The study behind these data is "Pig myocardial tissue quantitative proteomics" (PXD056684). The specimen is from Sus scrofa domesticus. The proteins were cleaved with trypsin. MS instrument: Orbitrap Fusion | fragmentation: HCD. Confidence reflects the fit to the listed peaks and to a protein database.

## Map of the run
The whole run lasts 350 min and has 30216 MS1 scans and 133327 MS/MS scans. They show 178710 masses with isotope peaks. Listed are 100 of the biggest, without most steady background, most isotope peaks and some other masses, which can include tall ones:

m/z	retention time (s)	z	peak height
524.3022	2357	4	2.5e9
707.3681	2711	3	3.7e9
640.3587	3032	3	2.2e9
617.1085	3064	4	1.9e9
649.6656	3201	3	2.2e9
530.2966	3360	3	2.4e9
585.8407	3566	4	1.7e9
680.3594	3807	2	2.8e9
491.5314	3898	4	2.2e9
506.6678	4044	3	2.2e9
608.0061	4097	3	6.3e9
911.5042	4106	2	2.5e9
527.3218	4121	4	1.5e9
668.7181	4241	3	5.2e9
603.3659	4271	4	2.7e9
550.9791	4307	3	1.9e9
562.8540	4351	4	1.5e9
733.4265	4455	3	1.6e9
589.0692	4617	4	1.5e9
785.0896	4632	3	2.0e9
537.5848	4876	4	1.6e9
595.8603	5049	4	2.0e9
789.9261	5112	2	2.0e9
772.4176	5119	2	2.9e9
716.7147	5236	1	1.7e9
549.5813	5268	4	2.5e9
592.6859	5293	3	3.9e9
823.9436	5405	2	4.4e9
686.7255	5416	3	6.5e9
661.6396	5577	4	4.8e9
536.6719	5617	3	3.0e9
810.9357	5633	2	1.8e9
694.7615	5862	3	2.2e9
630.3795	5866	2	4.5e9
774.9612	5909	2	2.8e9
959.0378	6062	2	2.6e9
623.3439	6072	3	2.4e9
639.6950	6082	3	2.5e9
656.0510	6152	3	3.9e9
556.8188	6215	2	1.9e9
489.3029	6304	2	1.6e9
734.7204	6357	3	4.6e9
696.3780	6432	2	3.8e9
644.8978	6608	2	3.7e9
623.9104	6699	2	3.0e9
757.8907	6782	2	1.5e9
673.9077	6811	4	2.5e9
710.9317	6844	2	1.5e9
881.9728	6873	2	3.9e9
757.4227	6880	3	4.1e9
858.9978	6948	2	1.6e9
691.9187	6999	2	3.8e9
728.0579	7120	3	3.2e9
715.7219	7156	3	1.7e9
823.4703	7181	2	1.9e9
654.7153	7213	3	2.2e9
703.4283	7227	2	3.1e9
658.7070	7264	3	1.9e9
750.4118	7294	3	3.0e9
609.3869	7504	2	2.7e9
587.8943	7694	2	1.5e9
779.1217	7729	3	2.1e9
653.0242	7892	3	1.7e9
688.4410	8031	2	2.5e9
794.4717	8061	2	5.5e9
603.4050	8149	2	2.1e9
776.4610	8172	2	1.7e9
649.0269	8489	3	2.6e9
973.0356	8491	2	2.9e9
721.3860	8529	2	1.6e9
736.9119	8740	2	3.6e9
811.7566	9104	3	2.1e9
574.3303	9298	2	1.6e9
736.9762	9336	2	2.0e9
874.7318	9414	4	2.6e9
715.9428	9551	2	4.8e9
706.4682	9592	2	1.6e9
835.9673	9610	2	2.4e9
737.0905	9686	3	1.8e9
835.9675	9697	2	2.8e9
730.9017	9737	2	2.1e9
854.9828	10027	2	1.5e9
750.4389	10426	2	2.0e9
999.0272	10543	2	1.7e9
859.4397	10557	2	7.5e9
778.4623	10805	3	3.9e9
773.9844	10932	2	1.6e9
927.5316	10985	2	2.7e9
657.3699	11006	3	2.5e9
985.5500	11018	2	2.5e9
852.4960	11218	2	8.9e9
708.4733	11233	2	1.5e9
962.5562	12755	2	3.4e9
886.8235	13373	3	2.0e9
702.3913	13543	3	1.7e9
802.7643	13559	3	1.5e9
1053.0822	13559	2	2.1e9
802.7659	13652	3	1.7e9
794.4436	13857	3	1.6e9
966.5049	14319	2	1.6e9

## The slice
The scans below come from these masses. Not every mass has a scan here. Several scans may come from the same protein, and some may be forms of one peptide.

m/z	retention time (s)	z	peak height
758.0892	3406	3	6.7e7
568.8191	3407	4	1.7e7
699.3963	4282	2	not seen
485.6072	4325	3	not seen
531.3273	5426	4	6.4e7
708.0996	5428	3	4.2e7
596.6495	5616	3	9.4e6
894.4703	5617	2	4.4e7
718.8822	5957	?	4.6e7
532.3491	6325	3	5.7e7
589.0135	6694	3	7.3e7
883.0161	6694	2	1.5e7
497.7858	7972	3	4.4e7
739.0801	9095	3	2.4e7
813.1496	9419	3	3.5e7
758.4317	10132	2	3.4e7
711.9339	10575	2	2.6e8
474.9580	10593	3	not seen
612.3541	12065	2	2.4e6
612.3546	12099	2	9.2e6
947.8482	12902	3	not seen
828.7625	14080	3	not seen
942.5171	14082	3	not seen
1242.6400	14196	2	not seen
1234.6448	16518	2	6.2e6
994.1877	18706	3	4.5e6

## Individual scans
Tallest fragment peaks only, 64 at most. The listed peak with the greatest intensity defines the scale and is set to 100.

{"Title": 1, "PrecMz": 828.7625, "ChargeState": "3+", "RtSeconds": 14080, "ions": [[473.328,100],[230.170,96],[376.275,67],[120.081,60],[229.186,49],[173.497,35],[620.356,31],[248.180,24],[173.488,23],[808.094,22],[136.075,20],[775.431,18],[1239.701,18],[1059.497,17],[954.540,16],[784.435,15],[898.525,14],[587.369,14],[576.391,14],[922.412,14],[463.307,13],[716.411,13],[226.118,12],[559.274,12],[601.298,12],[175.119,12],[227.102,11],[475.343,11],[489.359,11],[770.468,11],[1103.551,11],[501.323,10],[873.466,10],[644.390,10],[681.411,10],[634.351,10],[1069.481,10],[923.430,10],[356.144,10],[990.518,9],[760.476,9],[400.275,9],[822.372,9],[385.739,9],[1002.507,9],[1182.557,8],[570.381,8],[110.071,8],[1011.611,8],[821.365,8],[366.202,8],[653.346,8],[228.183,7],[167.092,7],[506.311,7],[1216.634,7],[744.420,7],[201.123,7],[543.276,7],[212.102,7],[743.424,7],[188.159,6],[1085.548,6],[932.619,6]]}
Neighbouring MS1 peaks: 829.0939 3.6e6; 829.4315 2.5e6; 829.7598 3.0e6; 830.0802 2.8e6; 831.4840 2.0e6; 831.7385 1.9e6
Annotated peaks:
473.328,y_2
230.170,tag ion
376.275,y_1
136.075,imm. Y
587.369,y_3
716.411,y_4
1103.551,b_8
501.323,b_3
873.466,b_6
400.275,b_2
1002.507,b_7
1216.634,b_9
744.420,b_5
1085.548,b_8-H2O
Best hit: (+229.16)-GITWGEETLM(+15.99)EYLENPK(+229.16) (confidence 99%)

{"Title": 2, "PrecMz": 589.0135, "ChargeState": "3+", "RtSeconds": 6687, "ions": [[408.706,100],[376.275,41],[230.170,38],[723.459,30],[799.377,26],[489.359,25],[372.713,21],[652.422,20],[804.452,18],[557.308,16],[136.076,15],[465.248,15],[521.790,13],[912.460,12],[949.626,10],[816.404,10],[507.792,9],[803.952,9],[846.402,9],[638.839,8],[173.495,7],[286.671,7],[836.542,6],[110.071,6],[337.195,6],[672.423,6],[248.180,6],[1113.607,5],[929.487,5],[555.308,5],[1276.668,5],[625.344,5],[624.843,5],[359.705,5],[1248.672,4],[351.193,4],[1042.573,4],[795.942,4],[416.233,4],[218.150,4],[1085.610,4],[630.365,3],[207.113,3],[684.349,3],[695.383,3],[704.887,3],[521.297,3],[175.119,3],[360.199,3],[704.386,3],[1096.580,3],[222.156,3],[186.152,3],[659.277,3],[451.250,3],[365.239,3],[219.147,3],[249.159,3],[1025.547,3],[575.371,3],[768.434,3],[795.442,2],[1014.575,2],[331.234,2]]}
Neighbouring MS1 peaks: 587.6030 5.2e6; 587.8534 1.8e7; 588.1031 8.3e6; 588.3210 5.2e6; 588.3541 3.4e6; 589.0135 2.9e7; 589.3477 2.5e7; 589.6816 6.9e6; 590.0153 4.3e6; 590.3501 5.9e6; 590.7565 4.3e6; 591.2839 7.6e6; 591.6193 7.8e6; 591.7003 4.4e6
Annotated peaks:
408.706,b_5²⁺
376.275,y_1
230.170,tag ion
723.459,y_4
799.377,b_5-NH3
489.359,y_2
652.422,y_3
557.308,b_8²⁺
136.076,imm. Y
465.248,b_6²⁺
521.790,b_7²⁺
912.460,b_6-NH3
949.626,y_6
816.404,b_5
638.839,b_9²⁺
286.671,b_3²⁺
836.542,y_5
1113.607,b_8
929.487,b_6
555.308,b_3-NH3
1276.668,b_9
1248.672,a_9
351.193,b_4²⁺
1042.573,b_7
416.233,b_2
1085.610,a_8
684.349,b_4-NH3
695.383,b_10²⁺
1096.580,b_8-NH3
1025.547,b_7-NH3
1014.575,a_7
Best hit: (+229.16)-GEREDLIAYLK(+229.16) (confidence 99%)

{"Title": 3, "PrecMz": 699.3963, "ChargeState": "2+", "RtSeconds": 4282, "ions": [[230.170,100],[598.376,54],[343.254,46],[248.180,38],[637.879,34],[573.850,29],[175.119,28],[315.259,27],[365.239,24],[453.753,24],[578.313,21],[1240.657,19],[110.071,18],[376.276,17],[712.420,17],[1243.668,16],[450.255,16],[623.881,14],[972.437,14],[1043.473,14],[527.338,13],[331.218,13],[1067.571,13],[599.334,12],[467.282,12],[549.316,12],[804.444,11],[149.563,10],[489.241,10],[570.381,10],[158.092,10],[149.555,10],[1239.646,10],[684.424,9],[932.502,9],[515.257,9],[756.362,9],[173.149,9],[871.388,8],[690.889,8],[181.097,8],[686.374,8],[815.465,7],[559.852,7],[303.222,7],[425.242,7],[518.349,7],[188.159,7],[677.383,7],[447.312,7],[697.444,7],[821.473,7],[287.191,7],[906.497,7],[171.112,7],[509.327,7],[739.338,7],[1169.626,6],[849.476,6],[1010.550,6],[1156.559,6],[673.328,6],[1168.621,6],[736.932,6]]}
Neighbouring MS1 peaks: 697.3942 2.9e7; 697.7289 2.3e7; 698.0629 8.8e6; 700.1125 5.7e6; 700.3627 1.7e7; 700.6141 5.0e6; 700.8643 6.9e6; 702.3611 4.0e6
Annotated peaks:
230.170,tag ion
175.119,y_1
453.753,b_7²⁺
110.071,imm. H
712.420,b_5
331.218,b_1
1067.571,y_10
599.334,b_4
467.282,b_3-H2O
549.316,y_5
158.092,y_1-NH3
684.424,a_5
686.374,y_6
303.222,a_1
425.242,b_6²⁺
906.497,b_7
849.476,b_6
1010.550,y_9
Best hit: (+229.16)-TGPNLHGLFGR (confidence 99%)

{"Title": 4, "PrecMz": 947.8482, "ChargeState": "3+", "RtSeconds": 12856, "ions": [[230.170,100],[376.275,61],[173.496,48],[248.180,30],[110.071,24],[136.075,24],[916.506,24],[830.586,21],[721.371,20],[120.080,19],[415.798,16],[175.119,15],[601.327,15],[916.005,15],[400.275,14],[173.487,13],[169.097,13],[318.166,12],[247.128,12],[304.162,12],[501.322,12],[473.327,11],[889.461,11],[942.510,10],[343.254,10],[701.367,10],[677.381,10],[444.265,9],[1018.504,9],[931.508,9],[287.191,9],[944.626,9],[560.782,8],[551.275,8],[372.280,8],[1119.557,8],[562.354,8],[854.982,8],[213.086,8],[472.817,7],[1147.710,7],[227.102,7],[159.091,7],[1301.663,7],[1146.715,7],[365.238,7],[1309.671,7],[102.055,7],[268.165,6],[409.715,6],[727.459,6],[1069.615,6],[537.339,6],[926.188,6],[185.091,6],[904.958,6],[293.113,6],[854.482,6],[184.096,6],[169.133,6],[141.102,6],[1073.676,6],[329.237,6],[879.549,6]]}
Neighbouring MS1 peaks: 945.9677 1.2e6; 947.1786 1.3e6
Against scan 1, this peptide measures about 357.26 Da heavier. Shared peaks include that scan's b_2, b_3 and y_1. Moved by the same mass: that scan's y_2 to 830.586 (y_3 here), y_3 to 944.626 (y_4 here), y_4 to 1073.676 (y_5 here).
Annotated peaks:
230.170,tag ion
376.275,y_1
136.075,imm. Y
830.586,y_3
415.798,y_3²⁺
400.275,b_2
501.322,b_3
473.327,a_3
889.461,b_6
1018.504,b_7
287.191,b_1
944.626,y_4
372.280,a_2
1119.557,b_8
472.817,y_4²⁺
159.091,imm. W
102.055,imm. E
537.339,y_5²⁺
1073.676,y_5
Best hit: (+229.16)-GITW(+15.99)GEETLMEYLENPK(+229.16)K(+229.16) (confidence 95%)

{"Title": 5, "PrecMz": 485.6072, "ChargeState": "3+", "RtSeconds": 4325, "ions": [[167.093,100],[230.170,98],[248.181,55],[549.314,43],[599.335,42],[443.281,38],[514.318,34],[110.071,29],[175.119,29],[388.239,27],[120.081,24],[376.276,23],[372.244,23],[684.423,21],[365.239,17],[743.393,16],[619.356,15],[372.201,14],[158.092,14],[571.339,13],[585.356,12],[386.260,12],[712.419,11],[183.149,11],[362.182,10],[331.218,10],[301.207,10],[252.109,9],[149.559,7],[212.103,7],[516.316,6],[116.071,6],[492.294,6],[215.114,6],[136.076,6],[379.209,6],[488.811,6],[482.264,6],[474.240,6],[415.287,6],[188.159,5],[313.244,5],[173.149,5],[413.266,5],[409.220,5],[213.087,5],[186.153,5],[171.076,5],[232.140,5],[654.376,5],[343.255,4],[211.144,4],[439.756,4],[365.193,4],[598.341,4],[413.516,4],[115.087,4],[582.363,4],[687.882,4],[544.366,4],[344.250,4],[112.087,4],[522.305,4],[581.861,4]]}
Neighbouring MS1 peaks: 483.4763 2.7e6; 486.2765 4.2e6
Against scan 3, this peptide measures about 57.02 Da heavier. The peaks in common include that scan's b_1, b_4, b_5, y_1 and y_5. Shifted by that mass, divided by the ion's charge: that scan's b_7²⁺ to 482.264, y_6 to 743.393.
Annotated peaks:
230.170,tag ion
549.314,y_5
599.335,b_4
110.071,imm. H
175.119,y_1
388.239,b_2
120.081,imm. F
684.423,a_5
743.393,y_6
372.201,y_6²⁺
158.092,y_1-NH3
571.339,a_4
712.419,b_5
362.182,y_3-NH3
331.218,b_1
492.294,y_4
215.114,y_2-NH3
379.209,y_3
482.264,b_7²⁺
232.140,y_2
365.193,internal LH(+57.02)G
112.087,imm. R-NH3
Best hit: (+229.16)-TGPNLH(+57.02)GLFGR (confidence 90%)

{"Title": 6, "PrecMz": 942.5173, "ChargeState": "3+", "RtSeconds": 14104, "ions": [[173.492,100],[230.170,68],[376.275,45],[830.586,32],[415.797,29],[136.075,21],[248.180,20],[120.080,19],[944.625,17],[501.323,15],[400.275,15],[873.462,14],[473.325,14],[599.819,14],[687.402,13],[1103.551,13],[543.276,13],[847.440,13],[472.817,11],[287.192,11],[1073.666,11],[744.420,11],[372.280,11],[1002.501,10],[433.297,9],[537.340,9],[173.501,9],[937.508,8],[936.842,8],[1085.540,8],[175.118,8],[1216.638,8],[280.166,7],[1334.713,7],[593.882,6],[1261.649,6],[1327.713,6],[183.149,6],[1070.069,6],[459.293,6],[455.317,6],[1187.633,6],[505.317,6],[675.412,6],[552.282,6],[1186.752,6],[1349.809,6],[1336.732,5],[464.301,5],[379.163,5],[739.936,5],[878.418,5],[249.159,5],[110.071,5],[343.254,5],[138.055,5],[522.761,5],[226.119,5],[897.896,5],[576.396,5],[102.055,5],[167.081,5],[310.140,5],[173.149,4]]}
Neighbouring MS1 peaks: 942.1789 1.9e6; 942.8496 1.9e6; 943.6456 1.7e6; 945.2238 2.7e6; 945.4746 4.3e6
Against scan 4, this peptide measures about 15.99 Da lighter. Recurring here: that scan's b_3, y_1, y_3, y_3²⁺, y_4, y_4²⁺, y_5 and y_5²⁺. Moved by the same mass: scan 4's b_6 to 873.462, b_7 to 1002.501, b_8 to 1103.551.
Annotated peaks:
230.170,tag ion
376.275,y_1
830.586,y_3
415.797,y_3²⁺
136.075,imm. Y
944.625,y_4
501.323,b_3
400.275,b_2
873.462,b_6
473.325,a_3
687.402,b_4
1103.551,b_8
472.817,y_4²⁺
287.192,b_1
1073.666,y_5
744.420,b_5
372.280,a_2
1002.501,b_7
537.340,y_5²⁺
936.842,parent-NH3³⁺
1085.540,b_8-H2O
1216.638,b_9
593.882,y_6²⁺
1261.649,y_17-NH3²⁺
1070.069,y_14²⁺
455.317,internal PK(+229.16)
675.412,y_7²⁺
1186.752,y_6
1349.809,y_7
464.301,y_4-NH3²⁺
739.936,y_8²⁺
102.055,imm. E
Best hit: (+229.16)-GITWGEETLMEYLENPK(+229.16)K(+229.16) (confidence 99%)

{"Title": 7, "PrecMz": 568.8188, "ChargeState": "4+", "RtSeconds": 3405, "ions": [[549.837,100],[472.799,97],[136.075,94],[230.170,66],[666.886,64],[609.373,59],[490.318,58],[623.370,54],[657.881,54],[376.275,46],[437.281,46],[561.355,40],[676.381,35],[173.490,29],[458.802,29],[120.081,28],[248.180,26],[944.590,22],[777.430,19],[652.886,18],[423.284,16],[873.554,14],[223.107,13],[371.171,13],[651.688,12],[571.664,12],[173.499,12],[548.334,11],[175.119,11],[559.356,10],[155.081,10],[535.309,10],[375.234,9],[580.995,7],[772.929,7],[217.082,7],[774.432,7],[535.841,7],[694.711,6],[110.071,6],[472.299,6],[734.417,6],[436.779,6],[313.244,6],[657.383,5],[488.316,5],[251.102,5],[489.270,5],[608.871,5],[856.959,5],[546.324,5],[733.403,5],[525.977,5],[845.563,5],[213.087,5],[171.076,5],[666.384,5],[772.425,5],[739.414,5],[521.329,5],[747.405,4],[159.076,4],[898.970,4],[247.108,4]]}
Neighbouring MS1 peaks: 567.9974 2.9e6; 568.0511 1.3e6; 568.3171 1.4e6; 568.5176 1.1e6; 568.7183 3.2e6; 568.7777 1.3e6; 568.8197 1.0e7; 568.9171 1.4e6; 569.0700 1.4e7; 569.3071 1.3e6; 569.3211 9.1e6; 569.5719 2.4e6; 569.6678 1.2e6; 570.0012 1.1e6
Annotated peaks:
549.837,b_7²⁺
472.799,b_5²⁺
136.075,imm. Y
230.170,tag ion
666.886,b_9²⁺
490.318,y_2
623.370,b_8²⁺
657.881,b_9-H2O²⁺
376.275,y_1
437.281,b_4²⁺
561.355,y_3
676.381,y_4
120.081,imm. F
944.590,b_5
777.430,y_5
873.554,b_4
223.107,internal SY-CO
155.081,internal PG
217.082,internal TD
251.102,internal SY
845.563,a_4
739.414,b_10-H2O²⁺
521.329,b_6²⁺
159.076,internal TG
Best hit: (+229.16)-K(+229.16)TGQAPGFSYTDANK(+229.16) (confidence 99%)

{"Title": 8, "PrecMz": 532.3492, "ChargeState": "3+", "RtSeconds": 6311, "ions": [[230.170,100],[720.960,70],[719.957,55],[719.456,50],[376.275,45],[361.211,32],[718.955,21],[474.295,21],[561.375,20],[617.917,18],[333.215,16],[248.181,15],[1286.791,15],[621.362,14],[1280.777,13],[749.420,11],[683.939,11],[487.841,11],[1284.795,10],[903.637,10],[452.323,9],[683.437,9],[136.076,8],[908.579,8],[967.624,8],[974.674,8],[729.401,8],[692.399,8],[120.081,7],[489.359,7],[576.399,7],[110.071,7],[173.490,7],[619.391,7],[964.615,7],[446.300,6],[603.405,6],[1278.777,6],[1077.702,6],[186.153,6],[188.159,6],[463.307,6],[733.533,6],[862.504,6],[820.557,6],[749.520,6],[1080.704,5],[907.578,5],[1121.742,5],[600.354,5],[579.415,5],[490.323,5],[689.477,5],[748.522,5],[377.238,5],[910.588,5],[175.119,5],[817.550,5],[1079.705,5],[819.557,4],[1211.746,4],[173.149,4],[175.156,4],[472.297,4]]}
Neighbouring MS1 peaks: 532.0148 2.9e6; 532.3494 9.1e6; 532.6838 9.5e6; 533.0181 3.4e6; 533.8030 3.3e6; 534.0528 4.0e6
Annotated peaks:
230.170,tag ion
376.275,y_1
361.211,b_1
474.295,b_2
561.375,y_6²⁺
617.917,y_7²⁺
333.215,a_1
621.362,b_3
749.420,b_5
487.841,y_5²⁺
903.637,y_4
452.323,y_4²⁺
974.674,y_5
692.399,b_4
120.081,imm. F
446.300,a_2
733.533,y_2
862.504,b_6
1121.742,y_6
Best hit: (+229.16)-MIFAGIK(+229.16)K(+229.16) (confidence 99%)

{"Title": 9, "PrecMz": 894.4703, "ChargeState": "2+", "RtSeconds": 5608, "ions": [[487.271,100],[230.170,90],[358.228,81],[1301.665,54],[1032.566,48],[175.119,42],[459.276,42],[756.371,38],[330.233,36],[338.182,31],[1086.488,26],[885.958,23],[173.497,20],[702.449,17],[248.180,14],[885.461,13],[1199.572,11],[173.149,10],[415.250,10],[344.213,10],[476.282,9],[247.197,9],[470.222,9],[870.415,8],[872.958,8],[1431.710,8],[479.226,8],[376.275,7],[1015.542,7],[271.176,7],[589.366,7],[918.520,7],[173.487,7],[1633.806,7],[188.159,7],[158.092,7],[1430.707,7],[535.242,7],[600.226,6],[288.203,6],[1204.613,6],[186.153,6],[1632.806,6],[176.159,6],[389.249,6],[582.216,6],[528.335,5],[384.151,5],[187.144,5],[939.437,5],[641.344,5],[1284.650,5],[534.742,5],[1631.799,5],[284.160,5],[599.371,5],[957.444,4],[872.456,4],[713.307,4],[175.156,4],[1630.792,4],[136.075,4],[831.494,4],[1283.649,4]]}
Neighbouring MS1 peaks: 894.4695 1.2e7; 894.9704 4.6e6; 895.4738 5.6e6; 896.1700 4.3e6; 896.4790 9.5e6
Annotated peaks:
487.271,b_2
230.170,tag ion
358.228,b_1
1301.665,y_12
1032.566,y_9
175.119,y_1
459.276,a_2
756.371,b_5
330.233,a_1
1086.488,b_8
885.958,parent-NH3²⁺
702.449,y_6
885.461,parent-H2O²⁺
1199.572,b_9
476.282,y_4
870.415,b_6
1431.710,y_13 M+1
1015.542,y_9-NH3
271.176,y_2-NH3
589.366,y_5
918.520,y_8
158.092,y_1-NH3
1430.707,y_13
600.226,internal PGDNSE
288.203,y_2
1204.613,y_11
389.249,y_3
384.151,internal PGDN
939.437,b_7-H2O
641.344,b_4
1284.650,y_12-NH3
957.444,b_7
831.494,y_7
1283.649,y_12-H2O
Best hit: (+229.16)-QEPGDNSEILSTLR (confidence 99%)

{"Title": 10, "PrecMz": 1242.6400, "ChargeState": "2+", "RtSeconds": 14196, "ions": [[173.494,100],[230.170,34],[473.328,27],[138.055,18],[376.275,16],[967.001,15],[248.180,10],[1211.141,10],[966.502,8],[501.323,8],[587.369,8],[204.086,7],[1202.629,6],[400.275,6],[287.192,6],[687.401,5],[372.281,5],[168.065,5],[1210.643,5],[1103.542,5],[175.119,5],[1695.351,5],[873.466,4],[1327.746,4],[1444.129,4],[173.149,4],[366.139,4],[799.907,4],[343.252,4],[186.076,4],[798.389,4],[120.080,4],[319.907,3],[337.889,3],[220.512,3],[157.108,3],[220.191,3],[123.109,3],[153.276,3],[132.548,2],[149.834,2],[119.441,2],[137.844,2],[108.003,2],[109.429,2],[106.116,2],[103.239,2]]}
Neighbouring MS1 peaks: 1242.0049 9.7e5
Same neutral mass as scan 1, at another charge, but 2 min later. The peaks in common include that scan's b_2, b_3, b_6, y_1, y_2 and y_3.
Annotated peaks:
230.170,tag ion
473.328,y_2
376.275,y_1
1211.141,parent-CH4SO²⁺ M+1
501.323,b_3
587.369,y_3
400.275,b_2
287.192,b_1
687.401,b_4
372.281,a_2
1210.643,parent-CH4SO²⁺
873.466,b_6
Best hit: (+229.16)-GITWGEETLM(+15.99)EYLENPK(+229.16) (confidence 99%)

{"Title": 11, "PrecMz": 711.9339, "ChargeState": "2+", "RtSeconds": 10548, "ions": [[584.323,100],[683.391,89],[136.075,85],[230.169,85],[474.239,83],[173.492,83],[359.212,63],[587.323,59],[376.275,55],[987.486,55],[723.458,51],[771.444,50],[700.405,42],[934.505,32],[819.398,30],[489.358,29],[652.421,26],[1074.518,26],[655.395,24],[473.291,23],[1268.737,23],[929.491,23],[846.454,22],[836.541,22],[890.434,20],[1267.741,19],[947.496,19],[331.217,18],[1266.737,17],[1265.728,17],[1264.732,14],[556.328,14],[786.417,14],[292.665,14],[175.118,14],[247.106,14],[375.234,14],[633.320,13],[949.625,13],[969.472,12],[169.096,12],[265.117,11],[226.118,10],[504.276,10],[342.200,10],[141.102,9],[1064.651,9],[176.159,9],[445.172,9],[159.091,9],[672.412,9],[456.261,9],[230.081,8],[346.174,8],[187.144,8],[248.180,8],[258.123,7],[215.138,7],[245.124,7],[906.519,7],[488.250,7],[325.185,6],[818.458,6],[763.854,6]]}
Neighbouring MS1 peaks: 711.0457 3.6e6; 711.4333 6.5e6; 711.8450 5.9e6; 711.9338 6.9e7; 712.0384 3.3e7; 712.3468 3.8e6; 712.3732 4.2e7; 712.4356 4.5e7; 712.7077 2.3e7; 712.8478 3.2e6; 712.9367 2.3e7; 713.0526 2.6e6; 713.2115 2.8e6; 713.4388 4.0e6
Relative to scan 2, this peptide measures about 342.17 Da lighter. Recurring here: that scan's y_1, y_2, y_3, y_4, y_5 and y_6. Moved by the same mass: scan 2's b_5 to 474.239 (b_2 here), b_6 to 587.323 (b_3 here), b_7 to 700.405 (b_4 here), b_8 to 771.444 (b_5 here), b_9 to 934.505 (b_6 here).
Annotated peaks:
136.075,imm. Y
230.169,tag ion
474.239,b_2
359.212,b_1
587.323,b_3
376.275,y_1
723.458,y_4
771.444,b_5
700.405,b_4
934.505,b_6
489.358,y_2
652.421,y_3
836.541,y_5
331.217,a_1
949.625,y_6
342.200,internal DLI
1064.651,y_7
672.412,a_4
Best hit: (+229.16)-EDLIAYLK(+229.16) (confidence 99%)

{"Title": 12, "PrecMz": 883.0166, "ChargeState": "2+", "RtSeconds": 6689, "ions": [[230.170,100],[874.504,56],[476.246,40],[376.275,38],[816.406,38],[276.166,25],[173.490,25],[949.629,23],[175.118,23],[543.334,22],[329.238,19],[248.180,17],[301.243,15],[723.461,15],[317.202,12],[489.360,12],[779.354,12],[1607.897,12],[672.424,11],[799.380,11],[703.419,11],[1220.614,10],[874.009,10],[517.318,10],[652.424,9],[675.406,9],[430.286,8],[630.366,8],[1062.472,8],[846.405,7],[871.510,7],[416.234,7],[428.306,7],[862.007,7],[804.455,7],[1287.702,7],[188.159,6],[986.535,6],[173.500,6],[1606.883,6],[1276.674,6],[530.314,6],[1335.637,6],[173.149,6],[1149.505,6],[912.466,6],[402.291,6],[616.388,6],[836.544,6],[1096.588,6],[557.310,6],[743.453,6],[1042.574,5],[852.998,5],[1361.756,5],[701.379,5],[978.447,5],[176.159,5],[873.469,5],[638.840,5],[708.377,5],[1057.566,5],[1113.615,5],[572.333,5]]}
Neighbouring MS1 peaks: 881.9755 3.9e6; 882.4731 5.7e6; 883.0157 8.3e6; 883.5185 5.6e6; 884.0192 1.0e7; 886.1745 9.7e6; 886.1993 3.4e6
The same neutral mass as scan 2, in a different charge state and at about the same time. Shared peaks include that scan's b_9, b_9²⁺, y_1, y_2, y_3, y_4, y_5 and y_6.
Annotated peaks:
230.170,tag ion
874.504,parent-NH3²⁺
376.275,y_1
816.406,b_5
949.629,y_6
723.461,y_4
489.360,y_2
799.380,b_5-NH3
874.009,parent-H2O²⁺
652.424,y_3
675.406,y_9²⁺
416.234,b_2
1276.674,b_9
912.466,b_6-NH3
836.544,y_5
1096.588,b_8-NH3
557.310,b_8²⁺
1042.574,b_7
701.379,b_4
638.840,b_9²⁺
1113.615,b_8
572.333,b_3
Best hit: (+229.16)-GEREDLIAYLK(+229.16) (confidence 99%)
Likely co-fragmented peptide: (+229.16)-VVDSLQTSLDAETR, 2+, precursor 881.97. Ions: y_1 175.118, y_2 276.166, b_2 428.306, y_4 476.246, b_3 543.334, b_4 630.366, b_5 743.453, b_6 871.510, y_11 1220.614, b_10 1287.702, y_12 1335.637

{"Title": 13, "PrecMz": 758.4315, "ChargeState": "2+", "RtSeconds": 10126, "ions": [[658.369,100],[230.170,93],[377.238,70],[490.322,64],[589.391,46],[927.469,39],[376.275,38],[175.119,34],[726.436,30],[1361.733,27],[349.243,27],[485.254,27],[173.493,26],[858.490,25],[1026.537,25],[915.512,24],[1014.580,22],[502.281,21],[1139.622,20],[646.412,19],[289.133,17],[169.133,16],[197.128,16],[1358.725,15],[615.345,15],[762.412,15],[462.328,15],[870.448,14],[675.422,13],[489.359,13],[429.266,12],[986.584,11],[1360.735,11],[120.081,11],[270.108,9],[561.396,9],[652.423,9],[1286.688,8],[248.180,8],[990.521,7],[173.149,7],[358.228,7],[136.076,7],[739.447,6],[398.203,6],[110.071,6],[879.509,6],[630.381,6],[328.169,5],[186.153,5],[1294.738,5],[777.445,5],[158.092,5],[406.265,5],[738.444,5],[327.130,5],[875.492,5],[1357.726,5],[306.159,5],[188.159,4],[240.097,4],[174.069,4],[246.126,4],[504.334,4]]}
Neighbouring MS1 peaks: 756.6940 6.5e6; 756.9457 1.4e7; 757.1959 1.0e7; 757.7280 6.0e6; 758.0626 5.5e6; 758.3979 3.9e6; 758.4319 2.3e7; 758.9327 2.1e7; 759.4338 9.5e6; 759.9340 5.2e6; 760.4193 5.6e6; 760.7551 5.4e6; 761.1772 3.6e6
Annotated peaks:
658.369,y_6
230.170,tag ion
377.238,b_1
490.322,b_2
589.391,b_3
927.469,y_9
175.119,y_1
349.243,a_1
485.254,y_4-NH3
858.490,b_6
1026.537,y_10
915.512,b_7
1014.580,b_8
502.281,y_4
1139.622,y_11
646.412,b_4
289.133,y_2-NH3
169.133,internal VP-CO
197.128,internal VP
462.328,a_2
870.448,y_8
986.584,a_8
120.081,imm. F
270.108,internal GPD
561.396,a_3
328.169,internal PVM
158.092,y_1-NH3
327.130,internal GPDG
306.159,y_2
Best hit: (+229.16)-FLVGPDGVPVMR (confidence 99%)
Likely co-fragmented peptide: (+229.16)-QAWFIDNEEQEYIK(+229.16), 3+, precursor 757.73. Ions: y_1 376.275, b_2 429.266, y_2 489.359, b_3 615.345, y_3 652.423, b_4 762.412, b_5 875.492, b_6 990.521

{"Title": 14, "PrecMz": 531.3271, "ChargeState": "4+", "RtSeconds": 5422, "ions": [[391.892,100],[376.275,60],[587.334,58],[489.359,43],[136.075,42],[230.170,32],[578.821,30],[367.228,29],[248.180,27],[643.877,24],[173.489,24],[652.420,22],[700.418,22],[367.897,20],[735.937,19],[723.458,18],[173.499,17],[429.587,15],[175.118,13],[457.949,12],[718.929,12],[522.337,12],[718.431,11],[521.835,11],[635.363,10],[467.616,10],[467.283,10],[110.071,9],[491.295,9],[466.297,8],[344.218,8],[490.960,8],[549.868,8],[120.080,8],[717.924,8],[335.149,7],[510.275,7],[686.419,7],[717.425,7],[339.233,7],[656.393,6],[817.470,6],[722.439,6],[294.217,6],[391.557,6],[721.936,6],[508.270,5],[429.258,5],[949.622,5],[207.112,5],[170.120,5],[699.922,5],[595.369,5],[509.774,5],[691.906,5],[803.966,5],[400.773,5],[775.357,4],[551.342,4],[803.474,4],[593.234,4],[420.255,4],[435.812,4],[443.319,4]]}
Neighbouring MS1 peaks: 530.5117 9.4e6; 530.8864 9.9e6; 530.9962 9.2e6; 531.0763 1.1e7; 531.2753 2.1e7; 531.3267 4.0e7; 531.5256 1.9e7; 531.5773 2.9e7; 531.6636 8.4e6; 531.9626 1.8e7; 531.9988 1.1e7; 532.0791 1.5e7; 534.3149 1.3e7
Compared with scan 2, this peptide measures about 357.26 Da heavier. Shared peaks include scan 2's y_1, y_2, y_3, y_4 and y_6. Shifted by that mass, divided by the ion's charge: that scan's b_5²⁺ to 587.334 (b_6²⁺ here), b_6²⁺ to 643.877 (b_7²⁺ here), b_7²⁺ to 700.418 (b_8²⁺ here), b_8²⁺ to 735.937 (b_9²⁺ here), b_9²⁺ to 817.470 (b_10²⁺ here).
Annotated peaks:
391.892,b_6³⁺
376.275,y_1
587.334,b_6²⁺
489.359,y_2
136.075,imm. Y
230.170,tag ion
578.821,b_6-NH3²⁺
643.877,b_7²⁺
652.420,y_3
700.418,b_8²⁺
735.937,b_9²⁺
723.458,y_4
429.587,b_7³⁺
635.363,b_7-NH3²⁺
467.616,b_8³⁺ M+1
467.283,b_8³⁺
491.295,b_9³⁺ M+1
490.960,b_9³⁺
817.470,b_10²⁺
294.217,b_1²⁺
949.622,y_6
691.906,b_8-NH3²⁺
Best hit: (+229.16)-K(+229.16)GEREDLIAYLK(+229.16) (confidence 99%)

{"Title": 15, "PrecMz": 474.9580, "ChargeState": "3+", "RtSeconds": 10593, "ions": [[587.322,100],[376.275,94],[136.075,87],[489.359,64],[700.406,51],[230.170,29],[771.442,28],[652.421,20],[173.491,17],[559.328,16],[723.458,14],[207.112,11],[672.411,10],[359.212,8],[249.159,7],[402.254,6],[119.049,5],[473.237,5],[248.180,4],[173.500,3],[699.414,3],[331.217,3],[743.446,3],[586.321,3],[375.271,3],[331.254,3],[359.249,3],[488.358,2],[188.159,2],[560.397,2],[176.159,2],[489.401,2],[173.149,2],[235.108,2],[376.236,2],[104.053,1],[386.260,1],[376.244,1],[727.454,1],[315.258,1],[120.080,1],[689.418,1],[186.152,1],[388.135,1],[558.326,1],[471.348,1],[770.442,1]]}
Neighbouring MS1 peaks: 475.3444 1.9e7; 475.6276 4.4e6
Same neutral mass as scan 11, at another charge. The peaks in common include that scan's b_1, b_3, b_4, b_5, y_1, y_2, y_3 and y_4.
Annotated peaks:
587.322,b_3
376.275,y_1
136.075,imm. Y
489.359,y_2
700.406,b_4
230.170,tag ion
771.442,b_5
652.421,y_3
559.328,a_3
723.458,y_4
207.112,internal AY-CO
672.411,a_4
359.212,b_1
331.217,a_1
743.446,a_5
359.249,y_1-NH3
235.108,internal AY
471.348,y_2-H2O
Best hit: (+229.16)-EDLIAYLK(+229.16) (confidence 99%)

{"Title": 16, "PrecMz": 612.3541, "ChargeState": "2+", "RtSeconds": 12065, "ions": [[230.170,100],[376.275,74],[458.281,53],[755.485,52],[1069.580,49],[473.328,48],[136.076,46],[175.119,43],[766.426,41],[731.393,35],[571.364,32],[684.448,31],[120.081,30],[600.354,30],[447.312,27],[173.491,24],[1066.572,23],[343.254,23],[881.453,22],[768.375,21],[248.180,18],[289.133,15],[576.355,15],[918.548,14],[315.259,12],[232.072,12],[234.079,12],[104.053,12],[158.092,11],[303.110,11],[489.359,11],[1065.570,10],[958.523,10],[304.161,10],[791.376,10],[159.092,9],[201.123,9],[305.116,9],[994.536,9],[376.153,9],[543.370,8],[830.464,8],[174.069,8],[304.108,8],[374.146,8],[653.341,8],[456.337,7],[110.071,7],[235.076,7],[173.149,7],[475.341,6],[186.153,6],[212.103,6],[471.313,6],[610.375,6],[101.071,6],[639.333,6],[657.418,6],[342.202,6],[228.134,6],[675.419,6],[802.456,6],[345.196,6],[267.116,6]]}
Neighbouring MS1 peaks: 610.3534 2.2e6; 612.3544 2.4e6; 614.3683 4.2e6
Annotated peaks:
230.170,tag ion
458.281,b_2
755.485,b_5
136.076,imm. Y
175.119,y_1
766.426,y_6
571.364,b_3
684.448,b_4
343.254,b_1
881.453,y_7
289.133,y_2-NH3
918.548,b_6
315.259,a_1
104.053,imm. M
158.092,y_1-NH3
543.370,a_3
653.341,y_5
342.202,internal DIL
Best hit: (+229.16)-LDILAYMR (confidence 99%)

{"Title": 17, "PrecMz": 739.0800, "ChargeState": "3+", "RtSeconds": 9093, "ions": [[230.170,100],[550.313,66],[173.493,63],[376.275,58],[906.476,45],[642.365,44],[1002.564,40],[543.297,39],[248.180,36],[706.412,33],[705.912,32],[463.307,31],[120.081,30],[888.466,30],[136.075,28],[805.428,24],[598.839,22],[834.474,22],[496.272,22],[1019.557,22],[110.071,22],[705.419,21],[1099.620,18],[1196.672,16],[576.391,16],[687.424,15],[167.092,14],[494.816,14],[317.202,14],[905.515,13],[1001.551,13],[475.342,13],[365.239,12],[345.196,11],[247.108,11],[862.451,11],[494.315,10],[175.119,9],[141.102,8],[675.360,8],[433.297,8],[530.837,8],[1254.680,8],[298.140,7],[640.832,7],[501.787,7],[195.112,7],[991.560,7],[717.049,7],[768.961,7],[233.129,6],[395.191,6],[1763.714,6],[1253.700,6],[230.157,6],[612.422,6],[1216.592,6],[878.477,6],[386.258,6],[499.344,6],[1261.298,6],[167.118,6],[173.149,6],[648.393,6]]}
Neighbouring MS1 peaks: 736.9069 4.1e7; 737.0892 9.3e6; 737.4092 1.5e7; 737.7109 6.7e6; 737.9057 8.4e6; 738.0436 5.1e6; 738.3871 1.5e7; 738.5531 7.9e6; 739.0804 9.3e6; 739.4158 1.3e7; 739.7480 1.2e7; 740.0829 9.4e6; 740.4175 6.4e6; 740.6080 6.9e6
Annotated peaks:
230.170,tag ion
550.313,y_8²⁺
376.275,y_1
906.476,b_6
642.365,b_4
1002.564,y_7
543.297,b_3
706.412,y_11²⁺ M+1
705.912,y_11²⁺
463.307,y_2
888.466,b_6-H2O
136.075,imm. Y
805.428,b_5
598.839,y_9²⁺
834.474,y_5
1019.557,b_7
1099.620,y_8
1196.672,y_9
576.391,y_3
687.424,y_4-H2O
317.202,b_1
905.515,y_6
1001.551,b_7-H2O
298.140,internal PAE
501.787,y_7²⁺
195.112,internal PP
991.560,a_7
395.191,internal PPAE
878.477,a_6
386.258,a_2
167.118,internal PP-CO
Best hit: (+229.16)-SPEVYTLPPPAEELSK(+229.16) (confidence 99%)

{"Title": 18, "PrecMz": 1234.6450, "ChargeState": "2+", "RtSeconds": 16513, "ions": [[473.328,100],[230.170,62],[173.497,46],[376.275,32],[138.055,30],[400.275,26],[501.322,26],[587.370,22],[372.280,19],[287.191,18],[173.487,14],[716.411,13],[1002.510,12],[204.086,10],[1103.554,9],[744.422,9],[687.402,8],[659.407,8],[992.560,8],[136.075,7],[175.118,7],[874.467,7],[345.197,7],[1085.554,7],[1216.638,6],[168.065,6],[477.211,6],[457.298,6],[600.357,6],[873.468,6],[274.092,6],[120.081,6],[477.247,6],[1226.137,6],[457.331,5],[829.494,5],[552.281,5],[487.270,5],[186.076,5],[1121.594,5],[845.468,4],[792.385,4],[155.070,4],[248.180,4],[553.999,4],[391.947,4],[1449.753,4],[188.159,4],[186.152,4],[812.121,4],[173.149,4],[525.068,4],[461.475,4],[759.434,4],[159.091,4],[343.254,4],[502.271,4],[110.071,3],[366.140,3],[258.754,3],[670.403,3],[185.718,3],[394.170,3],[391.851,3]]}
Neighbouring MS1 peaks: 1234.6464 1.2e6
Against scan 10, the neutral mass is about 15.99 Da lighter. The peaks in common include scan 10's b_1, b_2, b_3, b_4, b_6, y_1, y_2 and y_3.
Annotated peaks:
473.328,y_2
230.170,tag ion
376.275,y_1
400.275,b_2
501.322,b_3
587.370,y_3
372.280,a_2
287.191,b_1
716.411,y_4
1002.510,b_7
1103.554,b_8
744.422,b_5
687.402,b_4
659.407,a_4
992.560,y_6
136.075,imm. Y
1085.554,b_8-H2O
1216.638,b_9
873.468,b_6
1226.137,parent-NH3²⁺
829.494,y_5
1121.594,y_7
845.468,a_6
1449.753,y_10-NH3
159.091,imm. W
Best hit: (+229.16)-GITWGEETLMEYLENPK(+229.16) (confidence 99%)

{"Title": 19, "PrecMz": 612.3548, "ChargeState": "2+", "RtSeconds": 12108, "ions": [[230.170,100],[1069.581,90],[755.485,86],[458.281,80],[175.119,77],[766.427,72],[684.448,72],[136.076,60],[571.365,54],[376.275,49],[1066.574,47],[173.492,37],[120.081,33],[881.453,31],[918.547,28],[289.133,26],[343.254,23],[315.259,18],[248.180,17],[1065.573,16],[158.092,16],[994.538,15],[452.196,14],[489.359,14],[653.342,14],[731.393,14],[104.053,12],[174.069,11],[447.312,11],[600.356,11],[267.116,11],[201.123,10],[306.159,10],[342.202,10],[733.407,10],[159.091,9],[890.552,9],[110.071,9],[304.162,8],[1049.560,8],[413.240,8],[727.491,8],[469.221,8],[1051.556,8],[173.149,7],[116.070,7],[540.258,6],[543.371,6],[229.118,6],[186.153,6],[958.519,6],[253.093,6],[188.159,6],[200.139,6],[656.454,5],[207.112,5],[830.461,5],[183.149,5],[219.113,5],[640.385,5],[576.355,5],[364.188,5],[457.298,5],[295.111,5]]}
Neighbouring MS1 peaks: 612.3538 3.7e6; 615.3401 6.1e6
The same precursor as scan 16. Shared peaks include scan 16's b_3, b_4, b_5, b_6, y_1, y_5, y_6 and y_7.
Annotated peaks:
230.170,tag ion
755.485,b_5
458.281,b_2
175.119,y_1
766.427,y_6
684.448,b_4
136.076,imm. Y
571.365,b_3
881.453,y_7
918.547,b_6
289.133,y_2-NH3
343.254,b_1
315.259,a_1
158.092,y_1-NH3
452.196,y_3-NH3
653.342,y_5
104.053,imm. M
267.116,internal YM-CO
201.123,internal DI-CO
306.159,y_2
342.202,internal DIL
890.552,a_6
413.240,internal DILA
727.491,a_5
469.221,y_3
540.258,y_4
543.371,a_3
229.118,internal DI
656.454,a_4
295.111,internal YM
Best hit: (+229.16)-LDILAYMR (confidence 99%)

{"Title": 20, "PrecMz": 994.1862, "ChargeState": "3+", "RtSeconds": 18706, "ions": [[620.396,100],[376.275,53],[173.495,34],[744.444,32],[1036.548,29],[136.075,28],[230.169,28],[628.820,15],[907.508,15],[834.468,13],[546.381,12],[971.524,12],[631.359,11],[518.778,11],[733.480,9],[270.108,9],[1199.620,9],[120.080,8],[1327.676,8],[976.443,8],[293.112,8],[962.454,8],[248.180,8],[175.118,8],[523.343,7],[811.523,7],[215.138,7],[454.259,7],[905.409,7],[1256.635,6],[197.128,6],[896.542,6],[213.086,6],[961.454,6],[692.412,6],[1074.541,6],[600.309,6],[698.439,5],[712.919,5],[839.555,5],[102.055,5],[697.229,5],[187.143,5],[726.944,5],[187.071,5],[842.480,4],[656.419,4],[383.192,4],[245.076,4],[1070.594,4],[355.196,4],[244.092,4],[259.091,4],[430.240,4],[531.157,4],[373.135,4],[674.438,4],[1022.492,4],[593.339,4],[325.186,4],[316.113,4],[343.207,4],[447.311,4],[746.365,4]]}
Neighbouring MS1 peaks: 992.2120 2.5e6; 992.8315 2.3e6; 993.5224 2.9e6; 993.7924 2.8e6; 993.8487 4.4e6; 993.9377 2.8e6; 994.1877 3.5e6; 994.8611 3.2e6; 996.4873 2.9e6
Annotated peaks:
620.396,y_3
376.275,y_1
744.444,b_6
1036.548,b_8
136.075,imm. Y
230.169,tag ion
907.508,b_7
631.359,b_5
733.480,y_4
1199.620,b_9
120.080,imm. F
1327.676,b_11
293.112,internal YE
523.343,y_2
215.138,internal TI
1256.635,b_10
197.128,internal TI-H2O
896.542,y_5
102.055,imm. E
187.143,internal TI-CO
187.071,internal GE
259.091,internal EE
316.113,internal GEE
Best hit: (+229.16)-GVSGTIYEYGALTIDGEEYIPFK(+229.16) (confidence 90%)

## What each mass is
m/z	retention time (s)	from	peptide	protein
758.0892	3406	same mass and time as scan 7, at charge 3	(+229.16)-K(+229.16)TGQAPGFSYTDANK(+229.16)	CYCS
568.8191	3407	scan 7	(+229.16)-K(+229.16)TGQAPGFSYTDANK(+229.16)	CYCS
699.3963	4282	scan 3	(+229.16)-TGPNLHGLFGR	CYCS
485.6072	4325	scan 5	(+229.16)-TGPNLH(+57.02)GLFGR	CYCS
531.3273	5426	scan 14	(+229.16)-K(+229.16)GEREDLIAYLK(+229.16)	CYCS
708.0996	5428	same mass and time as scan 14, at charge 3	(+229.16)-K(+229.16)GEREDLIAYLK(+229.16)	CYCS
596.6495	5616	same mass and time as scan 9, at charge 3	(+229.16)-QEPGDNSEILSTLR	Glutathione peroxidase (A0A8D1MGB1)
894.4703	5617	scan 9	(+229.16)-QEPGDNSEILSTLR	Glutathione peroxidase (A0A8D1MGB1)
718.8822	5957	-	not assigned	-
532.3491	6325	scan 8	(+229.16)-MIFAGIK(+229.16)K(+229.16)	CYCS
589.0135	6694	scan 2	(+229.16)-GEREDLIAYLK(+229.16)	CYCS
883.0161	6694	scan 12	(+229.16)-GEREDLIAYLK(+229.16)	CYCS
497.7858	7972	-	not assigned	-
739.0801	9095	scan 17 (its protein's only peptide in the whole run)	(+229.16)-SPEVYTLPPPAEELSK(+229.16)	IGHG (rests on one peptide)
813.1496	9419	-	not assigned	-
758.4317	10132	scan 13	(+229.16)-FLVGPDGVPVMR	Glutathione peroxidase (A0A8D1MGB1)
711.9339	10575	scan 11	(+229.16)-EDLIAYLK(+229.16)	CYCS
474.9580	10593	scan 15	(+229.16)-EDLIAYLK(+229.16)	CYCS
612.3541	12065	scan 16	(+229.16)-LDILAYMR	Glutathione peroxidase (A0A8D1MGB1)
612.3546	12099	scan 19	(+229.16)-LDILAYMR	Glutathione peroxidase (A0A8D1MGB1)
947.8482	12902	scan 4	(+229.16)-GITW(+15.99)GEETLMEYLENPK(+229.16)K(+229.16)	CYCS
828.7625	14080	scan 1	(+229.16)-GITWGEETLM(+15.99)EYLENPK(+229.16)	CYCS
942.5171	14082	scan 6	(+229.16)-GITWGEETLMEYLENPK(+229.16)K(+229.16)	CYCS
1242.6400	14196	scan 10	(+229.16)-GITWGEETLM(+15.99)EYLENPK(+229.16)	CYCS
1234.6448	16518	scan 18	(+229.16)-GITWGEETLMEYLENPK(+229.16)	CYCS
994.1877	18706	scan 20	(+229.16)-GVSGTIYEYGALTIDGEEYIPFK(+229.16)	Glutathione peroxidase (A0A8D1MGB1)

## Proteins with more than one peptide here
- Scans 1, 2, 3, 4, 5, 6, 7, 8, 10, 11, 12, 14, 15 and 18: 8 peptides of Cytochrome c (CYCS, P62895). These scans cover residues 29-54, 57-74 and 81-100 of its 105 residues.
- Scans 9, 13, 16, 19 and 20: 4 peptides of Glutathione peroxidase (A0A8D1MGB1). These scans cover residues 35-57, 108-121, 187-198 and 210-217 of its 227 residues.